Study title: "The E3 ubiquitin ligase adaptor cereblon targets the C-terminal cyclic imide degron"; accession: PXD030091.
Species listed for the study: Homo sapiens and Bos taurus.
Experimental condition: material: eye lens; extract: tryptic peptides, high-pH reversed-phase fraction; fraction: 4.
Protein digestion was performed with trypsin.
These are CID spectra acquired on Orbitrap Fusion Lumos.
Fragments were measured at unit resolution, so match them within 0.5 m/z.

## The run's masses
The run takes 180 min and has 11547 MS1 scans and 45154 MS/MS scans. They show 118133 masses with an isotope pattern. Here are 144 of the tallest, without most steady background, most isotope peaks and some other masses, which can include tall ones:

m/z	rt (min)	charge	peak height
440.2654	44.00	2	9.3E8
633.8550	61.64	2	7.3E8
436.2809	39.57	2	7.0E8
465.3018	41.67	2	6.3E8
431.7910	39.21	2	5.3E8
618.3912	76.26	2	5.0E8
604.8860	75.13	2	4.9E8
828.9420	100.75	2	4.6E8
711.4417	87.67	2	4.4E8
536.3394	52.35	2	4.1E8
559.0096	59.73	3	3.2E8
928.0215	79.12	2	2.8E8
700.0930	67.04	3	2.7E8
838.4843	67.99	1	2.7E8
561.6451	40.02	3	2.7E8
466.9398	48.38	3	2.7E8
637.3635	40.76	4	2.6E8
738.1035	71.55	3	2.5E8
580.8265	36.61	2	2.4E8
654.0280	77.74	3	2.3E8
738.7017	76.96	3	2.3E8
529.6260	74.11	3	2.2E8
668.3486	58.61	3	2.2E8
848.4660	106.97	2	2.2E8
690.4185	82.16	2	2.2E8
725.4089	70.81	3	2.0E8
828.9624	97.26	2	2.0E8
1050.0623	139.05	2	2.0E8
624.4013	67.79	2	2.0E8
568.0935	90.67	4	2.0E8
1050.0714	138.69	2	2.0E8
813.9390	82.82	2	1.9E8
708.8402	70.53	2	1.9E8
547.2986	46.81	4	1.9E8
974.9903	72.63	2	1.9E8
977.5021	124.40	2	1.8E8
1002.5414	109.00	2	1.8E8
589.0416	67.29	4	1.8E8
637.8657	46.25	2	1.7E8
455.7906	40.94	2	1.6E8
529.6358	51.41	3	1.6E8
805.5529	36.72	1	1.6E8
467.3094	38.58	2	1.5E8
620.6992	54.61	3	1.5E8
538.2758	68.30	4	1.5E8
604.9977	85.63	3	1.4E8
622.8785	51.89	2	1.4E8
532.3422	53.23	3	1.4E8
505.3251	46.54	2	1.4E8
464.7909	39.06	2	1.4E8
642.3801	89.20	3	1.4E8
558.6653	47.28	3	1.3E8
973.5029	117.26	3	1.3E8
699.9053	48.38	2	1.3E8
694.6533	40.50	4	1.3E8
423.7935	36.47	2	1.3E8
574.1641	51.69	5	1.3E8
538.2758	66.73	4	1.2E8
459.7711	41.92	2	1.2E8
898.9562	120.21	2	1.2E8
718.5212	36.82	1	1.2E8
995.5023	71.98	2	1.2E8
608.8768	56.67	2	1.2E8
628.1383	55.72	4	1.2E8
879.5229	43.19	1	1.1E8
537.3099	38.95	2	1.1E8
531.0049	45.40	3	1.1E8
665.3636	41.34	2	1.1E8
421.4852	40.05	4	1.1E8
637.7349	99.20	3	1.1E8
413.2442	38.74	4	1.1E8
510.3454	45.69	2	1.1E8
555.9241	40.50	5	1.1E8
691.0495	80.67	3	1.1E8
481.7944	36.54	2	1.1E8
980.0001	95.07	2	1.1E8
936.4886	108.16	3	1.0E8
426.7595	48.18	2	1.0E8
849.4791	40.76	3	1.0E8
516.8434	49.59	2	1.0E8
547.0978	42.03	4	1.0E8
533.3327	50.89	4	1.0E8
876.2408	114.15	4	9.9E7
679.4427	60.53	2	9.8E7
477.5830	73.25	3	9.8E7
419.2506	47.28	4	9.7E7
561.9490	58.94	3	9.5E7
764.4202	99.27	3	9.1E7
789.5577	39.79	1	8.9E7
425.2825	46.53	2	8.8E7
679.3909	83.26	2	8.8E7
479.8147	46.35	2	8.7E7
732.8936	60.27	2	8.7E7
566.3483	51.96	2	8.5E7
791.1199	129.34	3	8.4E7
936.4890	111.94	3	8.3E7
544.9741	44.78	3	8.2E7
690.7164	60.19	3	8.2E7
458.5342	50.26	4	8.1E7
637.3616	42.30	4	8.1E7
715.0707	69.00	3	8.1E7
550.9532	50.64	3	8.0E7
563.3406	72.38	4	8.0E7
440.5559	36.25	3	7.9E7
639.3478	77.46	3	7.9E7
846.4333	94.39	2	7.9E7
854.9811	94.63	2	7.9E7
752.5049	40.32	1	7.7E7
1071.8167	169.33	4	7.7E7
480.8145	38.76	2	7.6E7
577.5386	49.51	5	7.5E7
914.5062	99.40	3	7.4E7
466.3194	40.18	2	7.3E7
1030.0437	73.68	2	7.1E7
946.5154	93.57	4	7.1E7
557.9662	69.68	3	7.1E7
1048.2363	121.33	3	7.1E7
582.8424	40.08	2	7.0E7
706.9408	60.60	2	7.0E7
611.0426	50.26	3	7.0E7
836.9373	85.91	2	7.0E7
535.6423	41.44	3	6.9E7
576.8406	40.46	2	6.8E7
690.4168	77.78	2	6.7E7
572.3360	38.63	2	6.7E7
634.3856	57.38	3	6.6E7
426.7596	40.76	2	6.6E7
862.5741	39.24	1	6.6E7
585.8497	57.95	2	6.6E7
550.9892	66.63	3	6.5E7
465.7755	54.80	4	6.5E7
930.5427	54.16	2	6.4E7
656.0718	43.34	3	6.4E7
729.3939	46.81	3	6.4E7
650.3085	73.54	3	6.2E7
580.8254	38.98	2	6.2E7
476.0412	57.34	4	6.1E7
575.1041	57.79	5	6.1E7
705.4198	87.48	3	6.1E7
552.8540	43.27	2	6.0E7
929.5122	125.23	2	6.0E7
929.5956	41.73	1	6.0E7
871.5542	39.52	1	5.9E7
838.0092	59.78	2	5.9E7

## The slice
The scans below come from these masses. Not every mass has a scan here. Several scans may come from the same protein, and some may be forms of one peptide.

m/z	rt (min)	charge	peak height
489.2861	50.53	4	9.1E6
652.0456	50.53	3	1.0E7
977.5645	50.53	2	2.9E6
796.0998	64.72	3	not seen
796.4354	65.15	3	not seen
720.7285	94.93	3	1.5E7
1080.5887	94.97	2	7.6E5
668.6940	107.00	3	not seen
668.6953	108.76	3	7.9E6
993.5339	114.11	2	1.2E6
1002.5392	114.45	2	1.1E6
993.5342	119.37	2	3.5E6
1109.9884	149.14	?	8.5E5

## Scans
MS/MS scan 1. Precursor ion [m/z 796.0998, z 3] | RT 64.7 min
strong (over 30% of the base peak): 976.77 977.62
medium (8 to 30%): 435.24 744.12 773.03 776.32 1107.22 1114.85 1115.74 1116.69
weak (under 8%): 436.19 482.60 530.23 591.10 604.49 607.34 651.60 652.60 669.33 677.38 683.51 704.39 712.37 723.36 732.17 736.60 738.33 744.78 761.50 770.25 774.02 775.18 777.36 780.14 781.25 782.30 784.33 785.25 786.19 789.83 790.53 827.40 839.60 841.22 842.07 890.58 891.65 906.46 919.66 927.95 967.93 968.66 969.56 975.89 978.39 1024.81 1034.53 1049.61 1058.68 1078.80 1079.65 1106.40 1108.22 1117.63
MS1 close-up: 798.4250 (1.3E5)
Annotation: 435.24 -> y3; 436.19 -> y3 isotope; 607.34 -> y5; 976.77 -> b13++
Putative IDs:
- (tmt)-AFRGEQYVLEK(tmt)GDYPR (confidence 99%)
From: Beta-crystallin B3 (CRYBB3, P19141)

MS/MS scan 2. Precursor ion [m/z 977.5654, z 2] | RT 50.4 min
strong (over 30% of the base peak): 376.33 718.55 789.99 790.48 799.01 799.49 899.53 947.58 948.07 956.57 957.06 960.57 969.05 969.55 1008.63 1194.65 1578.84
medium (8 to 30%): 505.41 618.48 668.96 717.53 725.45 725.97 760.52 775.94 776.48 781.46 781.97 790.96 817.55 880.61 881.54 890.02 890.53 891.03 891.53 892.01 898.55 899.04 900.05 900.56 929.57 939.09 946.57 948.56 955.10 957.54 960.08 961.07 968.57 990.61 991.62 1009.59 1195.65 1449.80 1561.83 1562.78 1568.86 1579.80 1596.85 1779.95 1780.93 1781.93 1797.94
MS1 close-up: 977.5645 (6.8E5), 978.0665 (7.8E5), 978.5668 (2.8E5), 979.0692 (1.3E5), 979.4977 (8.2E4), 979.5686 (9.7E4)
Annotation: 376.33 -> y1; 505.41 -> y2; 618.48 -> y3; 668.96 -> b9++; 717.53 -> y4; 725.45 -> b10++; 760.52 -> b4; 775.94 -> y11-H2O++; 789.99 -> b11++; 799.49 -> b5-H2O; 817.55 -> b5; 880.61 -> y5; 881.54 -> y5 isotope; 929.57 -> b6-NH3; 946.57 -> b6; 969.05 -> prec-H2O++; 969.55 -> prec-NH3++; 990.61 -> y6-H2O; 991.62 -> y6-NH3; 1008.63 -> y6; 1009.59 -> y6 isotope; 1194.65 -> y8; 1195.65 -> y8 isotope; 1449.80 -> b10; 1561.83 -> b11-NH3; 1562.78 -> b11-NH3 isotope; 1568.86 -> y11; 1578.84 -> b11; 1579.80 -> b11 isotope
Putative IDs:
- (tmt)-RAFRGEQYVLEK(tmt) (confidence 99%)
From: Beta-crystallin B3 (CRYBB3, P19141)

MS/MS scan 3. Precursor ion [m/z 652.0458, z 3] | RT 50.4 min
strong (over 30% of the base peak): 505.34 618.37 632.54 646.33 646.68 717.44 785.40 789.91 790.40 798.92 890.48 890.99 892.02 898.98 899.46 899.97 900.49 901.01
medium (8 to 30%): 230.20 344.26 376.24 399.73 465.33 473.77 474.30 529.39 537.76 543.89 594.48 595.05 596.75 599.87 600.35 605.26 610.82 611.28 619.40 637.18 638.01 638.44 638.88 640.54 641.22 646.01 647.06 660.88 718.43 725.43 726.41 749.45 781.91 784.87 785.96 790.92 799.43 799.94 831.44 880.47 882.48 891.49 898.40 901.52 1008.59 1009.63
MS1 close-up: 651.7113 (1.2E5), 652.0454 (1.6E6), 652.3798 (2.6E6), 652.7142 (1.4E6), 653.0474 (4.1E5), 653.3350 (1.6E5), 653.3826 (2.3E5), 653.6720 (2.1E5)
The same neutral mass as scan 2, in a different charge state and at about the same time. Recurring here: that scan's b10++, b11++, y1, y2, y3, y4, y5 and y6.
Annotation: 376.24 -> y1; 473.77 -> b6++; 505.34 -> y2; 537.76 -> b7++; 600.35 -> y3-H2O; 618.37 -> y3; 646.33 -> prec-H2O+++; 717.44 -> y4; 718.43 -> y4 isotope; 725.43 -> b10++; 749.45 -> y10++; 785.40 -> y11++; 789.91 -> b11++; 799.43 -> b5-H2O; 880.47 -> y5; 1008.59 -> y6; 1009.63 -> y6 isotope
Putative IDs:
- (tmt)-RAFRGEQYVLEK(tmt) (confidence 99%)
From: Beta-crystallin B3 (CRYBB3, P19141)

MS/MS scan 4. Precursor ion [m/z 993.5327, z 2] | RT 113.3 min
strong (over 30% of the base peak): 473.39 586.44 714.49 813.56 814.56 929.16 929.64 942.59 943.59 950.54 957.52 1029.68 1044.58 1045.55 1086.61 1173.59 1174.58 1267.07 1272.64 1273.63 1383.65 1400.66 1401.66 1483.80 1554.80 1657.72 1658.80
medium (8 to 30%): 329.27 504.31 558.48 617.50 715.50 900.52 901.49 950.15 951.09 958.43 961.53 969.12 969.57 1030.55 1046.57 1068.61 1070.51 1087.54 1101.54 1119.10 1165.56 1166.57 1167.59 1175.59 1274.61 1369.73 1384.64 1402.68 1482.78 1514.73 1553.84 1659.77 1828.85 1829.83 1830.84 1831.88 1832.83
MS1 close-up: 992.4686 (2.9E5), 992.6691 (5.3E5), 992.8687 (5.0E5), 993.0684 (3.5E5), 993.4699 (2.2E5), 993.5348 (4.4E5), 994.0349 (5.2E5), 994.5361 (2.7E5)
Annotation: 329.27 -> b1; 473.39 -> b3; 504.31 -> y4; 558.48 -> a4; 586.44 -> b4; 617.50 -> y5; 714.49 -> b5; 715.50 -> b5 isotope; 813.56 -> b6; 814.56 -> b6 isotope; 900.52 -> y7; 901.49 -> y7 isotope; 942.59 -> b7; 943.59 -> b7 isotope; 957.52 -> y8; 958.43 -> y8 isotope; 1029.68 -> b8; 1030.55 -> b8 isotope; 1044.58 -> y9; 1045.55 -> y9 isotope; 1068.61 -> b9-H2O; 1086.61 -> b9; 1087.54 -> b9 isotope; 1166.57 -> b10-NH3; 1173.59 -> y10; 1174.58 -> y10 isotope; 1272.64 -> y11; 1369.73 -> b11; 1400.66 -> y12; 1401.66 -> y12 isotope; 1482.78 -> b12; 1553.84 -> b13; 1554.80 -> b13 isotope; 1657.72 -> y15
Putative IDs:
- (tmt)-VGSIQVESGPWLAFE(-h2o)R (confidence 80%)
From: Beta-crystallin B3 (CRYBB3, P19141), if the peptide is right

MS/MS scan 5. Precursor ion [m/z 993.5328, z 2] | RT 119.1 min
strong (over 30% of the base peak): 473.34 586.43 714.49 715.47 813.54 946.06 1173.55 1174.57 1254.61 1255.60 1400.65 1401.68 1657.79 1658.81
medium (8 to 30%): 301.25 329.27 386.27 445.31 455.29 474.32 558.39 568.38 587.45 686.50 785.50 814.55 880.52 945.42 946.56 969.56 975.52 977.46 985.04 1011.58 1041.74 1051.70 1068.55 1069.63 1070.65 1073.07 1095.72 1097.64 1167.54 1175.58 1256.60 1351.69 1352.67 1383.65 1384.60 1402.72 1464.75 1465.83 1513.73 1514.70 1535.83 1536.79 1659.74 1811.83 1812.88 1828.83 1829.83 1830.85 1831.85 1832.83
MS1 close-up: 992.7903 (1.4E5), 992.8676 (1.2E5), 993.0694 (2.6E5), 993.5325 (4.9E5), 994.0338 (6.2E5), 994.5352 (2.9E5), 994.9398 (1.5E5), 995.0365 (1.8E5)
Annotation: 301.25 -> a1; 329.27 -> b1; 386.27 -> b2; 445.31 -> a3; 455.29 -> b3-H2O; 473.34 -> b3; 474.32 -> b3 isotope; 558.39 -> a4; 568.38 -> b4-H2O; 586.43 -> b4; 686.50 -> a5; 714.49 -> b5; 715.47 -> b5 isotope; 785.50 -> a6; 813.54 -> b6; 814.55 -> b6 isotope; 975.52 -> y8; 1011.58 -> b8; 1068.55 -> b9; 1069.63 -> b9 isotope; 1173.55 -> y10; 1351.69 -> b11; 1383.65 -> y12-NH3; 1400.65 -> y12; 1464.75 -> b12; 1513.73 -> y13; 1535.83 -> b13; 1657.79 -> y15; 1811.83 -> b15
Putative IDs:
- (tmt)-VGSIQVE(-h2o)SGPWLAFER (confidence 60%)
- (tmt)-VGSIQVES(-h2o)GPWLAFER (confidence 30%)
From: Beta-crystallin B3 (CRYBB3, P19141)

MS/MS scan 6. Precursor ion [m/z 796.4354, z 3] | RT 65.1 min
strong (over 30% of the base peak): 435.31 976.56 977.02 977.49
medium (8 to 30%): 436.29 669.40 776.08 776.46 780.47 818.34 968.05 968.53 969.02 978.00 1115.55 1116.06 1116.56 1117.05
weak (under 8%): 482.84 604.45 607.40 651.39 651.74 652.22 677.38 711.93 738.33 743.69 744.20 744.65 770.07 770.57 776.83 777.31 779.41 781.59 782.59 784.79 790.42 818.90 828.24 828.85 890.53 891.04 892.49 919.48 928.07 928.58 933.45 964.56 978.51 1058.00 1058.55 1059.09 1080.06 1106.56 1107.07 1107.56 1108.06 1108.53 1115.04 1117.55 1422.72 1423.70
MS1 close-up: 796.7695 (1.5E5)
Annotation: 435.31 -> y3; 436.29 -> y3 isotope; 604.45 -> b3; 607.40 -> y5; 711.93 -> b10++; 964.56 -> y6; 977.02 -> b13++; 1106.56 -> b15++; 1422.72 -> b10; 1423.70 -> b10 isotope
Putative IDs:
- (tmt)-AFRGEQYVLEK(tmt)GDYPR via the M+1 peak (confidence 95%)
From: Beta-crystallin B3 (CRYBB3, P19141)

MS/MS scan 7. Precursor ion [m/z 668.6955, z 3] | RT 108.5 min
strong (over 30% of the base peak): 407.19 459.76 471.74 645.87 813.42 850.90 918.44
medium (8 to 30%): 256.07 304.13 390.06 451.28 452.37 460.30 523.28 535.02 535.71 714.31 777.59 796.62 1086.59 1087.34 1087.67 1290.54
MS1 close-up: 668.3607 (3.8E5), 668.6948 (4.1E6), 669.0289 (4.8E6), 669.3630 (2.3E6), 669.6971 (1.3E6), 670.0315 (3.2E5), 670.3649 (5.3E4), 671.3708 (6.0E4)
Annotation: 304.13 -> y2; 407.19 -> b6++; 451.28 -> y3; 459.76 -> y7++; 471.74 -> b7++; 535.02 -> b9-H2O++; 645.87 -> y11++; 714.31 -> b5; 777.59 -> b13++; 813.42 -> b6; 850.90 -> b14++; 918.44 -> y7; 1086.59 -> b9; 1290.54 -> y11
Putative IDs:
- (tmt)-VGSIQVESGPWLAFER (confidence 90%)
From: Beta-crystallin B3 (CRYBB3, P19141)

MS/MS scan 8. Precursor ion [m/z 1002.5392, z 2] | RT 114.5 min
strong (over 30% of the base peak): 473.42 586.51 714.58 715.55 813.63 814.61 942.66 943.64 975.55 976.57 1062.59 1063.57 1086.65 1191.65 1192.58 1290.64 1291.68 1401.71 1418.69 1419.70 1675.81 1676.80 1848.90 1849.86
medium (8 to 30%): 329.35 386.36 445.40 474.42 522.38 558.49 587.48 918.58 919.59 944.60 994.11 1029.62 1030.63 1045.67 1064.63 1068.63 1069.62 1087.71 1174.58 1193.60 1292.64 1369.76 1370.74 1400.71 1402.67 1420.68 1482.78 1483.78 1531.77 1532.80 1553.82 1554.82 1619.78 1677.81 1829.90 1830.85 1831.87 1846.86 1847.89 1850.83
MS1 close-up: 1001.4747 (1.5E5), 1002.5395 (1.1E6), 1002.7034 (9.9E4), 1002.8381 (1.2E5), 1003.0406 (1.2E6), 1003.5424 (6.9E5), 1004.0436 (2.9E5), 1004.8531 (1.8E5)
The same neutral mass as scan 7, in a different charge state, but 6 min later. Recurring here: that scan's b5, b6, b9, y7 and y11.
Annotation: 329.35 -> b1; 386.36 -> b2; 445.40 -> a3; 473.42 -> b3; 474.42 -> b3 isotope; 522.38 -> y4; 558.49 -> a4; 586.51 -> b4; 587.48 -> b4 isotope; 714.58 -> b5; 715.55 -> b5 isotope; 813.63 -> b6; 814.61 -> b6 isotope; 918.58 -> y7; 919.59 -> y7 isotope; 942.66 -> b7; 943.64 -> b7 isotope; 975.55 -> y8; 976.57 -> y8 isotope; 1029.62 -> b8; 1030.63 -> b8 isotope; 1045.67 -> y9-NH3; 1062.59 -> y9; 1063.57 -> y9 isotope; 1068.63 -> b9-H2O; 1086.65 -> b9; 1174.58 -> y10-NH3; 1191.65 -> y10; 1192.58 -> y10 isotope; 1290.64 -> y11; 1291.68 -> y11 isotope; 1369.76 -> b11; 1370.74 -> b11 isotope; 1400.71 -> y12-H2O; 1418.69 -> y12; 1482.78 -> b12; 1483.78 -> b12 isotope; 1531.77 -> y13; 1553.82 -> b13; 1675.81 -> y15; 1829.90 -> b15; 1830.85 -> b15 isotope
Putative IDs:
- (tmt)-VGSIQVESGPWLAFER (confidence 99%)
From: Beta-crystallin B3 (CRYBB3, P19141)

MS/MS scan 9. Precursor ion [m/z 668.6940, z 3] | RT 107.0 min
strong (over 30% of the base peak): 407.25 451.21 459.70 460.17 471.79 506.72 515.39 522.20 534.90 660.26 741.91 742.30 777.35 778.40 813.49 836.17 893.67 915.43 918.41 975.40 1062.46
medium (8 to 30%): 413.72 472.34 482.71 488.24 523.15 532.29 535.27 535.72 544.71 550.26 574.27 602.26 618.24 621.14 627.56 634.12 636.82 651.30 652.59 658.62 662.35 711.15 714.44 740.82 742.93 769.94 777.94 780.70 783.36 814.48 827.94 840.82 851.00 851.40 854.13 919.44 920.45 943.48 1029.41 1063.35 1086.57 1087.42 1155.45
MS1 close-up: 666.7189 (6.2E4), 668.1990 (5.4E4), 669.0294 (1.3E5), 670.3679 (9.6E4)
Same neutral mass as scan 8, at another charge, but 7 min earlier. The peaks in common include that scan's b5, b6, b9, y4, y7, y8 and y9.
Annotation: 451.21 -> y3; 459.70 -> y7++; 488.24 -> y8++; 515.39 -> b8++; 522.20 -> y4; 523.15 -> y4 isotope; 534.90 -> b9-H2O++; 618.24 -> y5-NH3; 714.44 -> b5; 741.91 -> b12++; 777.35 -> b13++; 813.49 -> b6; 814.48 -> b6 isotope; 851.40 -> b14++; 915.43 -> b15++; 918.41 -> y7; 919.44 -> y7 isotope; 975.40 -> y8; 1062.46 -> y9; 1063.35 -> y9 isotope; 1086.57 -> b9
Putative IDs:
- (tmt)-VGSIQVESGPWLAFER (confidence 90%)
From: Beta-crystallin B3 (CRYBB3, P19141)

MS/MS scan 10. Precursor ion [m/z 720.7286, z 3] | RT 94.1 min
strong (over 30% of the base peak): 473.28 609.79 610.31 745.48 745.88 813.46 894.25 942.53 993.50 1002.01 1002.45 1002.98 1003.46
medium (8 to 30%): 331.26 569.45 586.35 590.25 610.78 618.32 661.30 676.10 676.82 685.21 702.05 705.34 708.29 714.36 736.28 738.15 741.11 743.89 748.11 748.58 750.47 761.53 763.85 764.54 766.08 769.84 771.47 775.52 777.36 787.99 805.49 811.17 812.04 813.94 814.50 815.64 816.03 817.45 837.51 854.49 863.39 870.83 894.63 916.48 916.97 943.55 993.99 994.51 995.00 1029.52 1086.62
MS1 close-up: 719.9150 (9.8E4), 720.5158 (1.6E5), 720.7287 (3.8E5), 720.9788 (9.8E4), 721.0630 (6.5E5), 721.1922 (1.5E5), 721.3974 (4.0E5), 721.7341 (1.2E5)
Relative to scan 7, this peptide measures about 156.10 Da heavier. Recurring here: scan 7's b5, b6, b9 and b13++.
Annotation: 331.26 -> y2; 473.28 -> b3; 586.35 -> b4; 590.25 -> y4-NH3; 610.31 -> y10++; 661.30 -> y5-NH3; 714.36 -> b5; 777.36 -> b13++; 787.99 -> y13++; 813.46 -> b6; 916.48 -> y16++; 942.53 -> b7; 943.55 -> b7 isotope; 993.50 -> b16++; 1029.52 -> b8; 1086.62 -> b9
Putative IDs:
- (tmt)-VGSIQVESGPWLAFERR (confidence 99%)
From: Beta-crystallin B3 (CRYBB3, P19141)

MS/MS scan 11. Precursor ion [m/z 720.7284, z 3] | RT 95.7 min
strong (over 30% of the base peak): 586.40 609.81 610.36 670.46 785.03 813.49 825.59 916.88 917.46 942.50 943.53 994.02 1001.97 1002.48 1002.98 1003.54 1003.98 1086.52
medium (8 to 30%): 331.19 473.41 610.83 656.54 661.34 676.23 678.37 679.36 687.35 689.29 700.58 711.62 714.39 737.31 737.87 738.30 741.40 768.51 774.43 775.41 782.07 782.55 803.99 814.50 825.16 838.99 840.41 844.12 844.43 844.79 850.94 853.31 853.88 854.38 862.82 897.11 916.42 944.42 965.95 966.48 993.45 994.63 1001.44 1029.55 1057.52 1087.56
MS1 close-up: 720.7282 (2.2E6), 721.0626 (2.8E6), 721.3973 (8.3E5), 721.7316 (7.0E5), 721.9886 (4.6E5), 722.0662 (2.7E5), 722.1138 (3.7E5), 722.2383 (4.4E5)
Same precursor as scan 10, but 2 min later. The peaks in common include scan 10's b4, b5, b6, b7, b8, b9, y2 and y16++.
Annotation: 331.19 -> y2; 473.41 -> b3; 586.40 -> b4; 609.81 -> y10++; 661.34 -> y5-NH3; 678.37 -> y5; 714.39 -> b5; 768.51 -> b13-H2O++; 774.43 -> y6-NH3; 813.49 -> b6; 814.50 -> b6 isotope; 844.79 -> y14++; 850.94 -> b14++; 916.88 -> y16++; 942.50 -> b7; 943.53 -> b7 isotope; 994.02 -> b16++; 1029.55 -> b8; 1086.52 -> b9; 1087.56 -> b9 isotope
Putative IDs:
- (tmt)-VGSIQVESGPWLAFERR (confidence 99%)
From: Beta-crystallin B3 (CRYBB3, P19141)

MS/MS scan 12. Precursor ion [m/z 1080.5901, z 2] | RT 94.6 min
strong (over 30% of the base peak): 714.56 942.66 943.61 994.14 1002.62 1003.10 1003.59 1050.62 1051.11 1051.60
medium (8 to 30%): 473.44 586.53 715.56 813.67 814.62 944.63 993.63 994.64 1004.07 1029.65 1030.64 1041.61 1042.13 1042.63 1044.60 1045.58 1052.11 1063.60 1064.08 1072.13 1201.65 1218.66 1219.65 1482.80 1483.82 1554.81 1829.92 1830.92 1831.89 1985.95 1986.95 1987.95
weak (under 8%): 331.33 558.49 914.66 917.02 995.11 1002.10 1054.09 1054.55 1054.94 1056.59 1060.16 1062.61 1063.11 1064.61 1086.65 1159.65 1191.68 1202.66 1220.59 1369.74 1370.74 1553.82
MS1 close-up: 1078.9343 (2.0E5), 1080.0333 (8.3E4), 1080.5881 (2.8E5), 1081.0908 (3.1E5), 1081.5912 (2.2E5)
The same neutral mass as scan 10, in a different charge state. The peaks in common include scan 10's b4, b5, b6, b7, b8, b9, b16++ and y2.
Annotation: 331.33 -> y2; 473.44 -> b3; 558.49 -> a4; 586.53 -> b4; 714.56 -> b5; 715.56 -> b5 isotope; 813.67 -> b6; 814.62 -> b6 isotope; 914.66 -> a7; 942.66 -> b7; 943.61 -> b7 isotope; 993.63 -> b16++; 1029.65 -> b8; 1030.64 -> b8 isotope; 1056.59 -> y8-H2O; 1086.65 -> b9; 1201.65 -> y10-NH3; 1202.66 -> y10-NH3 isotope; 1218.66 -> y10; 1219.65 -> y10 isotope; 1369.74 -> b11; 1370.74 -> b11 isotope; 1482.80 -> b12; 1483.82 -> b12 isotope; 1553.82 -> b13; 1829.92 -> b15; 1985.95 -> b16
Putative IDs:
- (tmt)-VGSIQVESGPWLAFERR (confidence 99%)
From: Beta-crystallin B3 (CRYBB3, P19141)

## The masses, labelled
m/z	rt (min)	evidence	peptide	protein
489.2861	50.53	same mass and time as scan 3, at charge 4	(tmt)-RAFRGEQYVLEK(tmt)	CRYBB3
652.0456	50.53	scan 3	(tmt)-RAFRGEQYVLEK(tmt)	CRYBB3
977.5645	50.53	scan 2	(tmt)-RAFRGEQYVLEK(tmt)	CRYBB3
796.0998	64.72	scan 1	(tmt)-AFRGEQYVLEK(tmt)GDYPR	CRYBB3
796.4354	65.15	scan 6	(tmt)-AFRGEQYVLEK(tmt)GDYPR via the M+1 peak	CRYBB3
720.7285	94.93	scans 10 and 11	(tmt)-VGSIQVESGPWLAFERR	CRYBB3
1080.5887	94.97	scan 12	(tmt)-VGSIQVESGPWLAFERR	CRYBB3
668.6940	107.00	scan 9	(tmt)-VGSIQVESGPWLAFER	CRYBB3
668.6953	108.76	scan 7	(tmt)-VGSIQVESGPWLAFER	CRYBB3
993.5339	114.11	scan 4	(tmt)-VGSIQVESGPWLAFE(-h2o)R (uncertain)	CRYBB3, if the peptide is right
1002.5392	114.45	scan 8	(tmt)-VGSIQVESGPWLAFER	CRYBB3
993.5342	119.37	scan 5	(tmt)-VGSIQVE(-h2o)SGPWLAFER (site uncertain)	CRYBB3
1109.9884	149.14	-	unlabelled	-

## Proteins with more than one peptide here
- Scans 1, 2, 3, 5, 6, 7, 8, 9, 10, 11 and 12: 4 peptides of Beta-crystallin B3 (CRYBB3, P19141). These scans cover residues 56-88 of its 211 residues. Scan 4 may belong here too.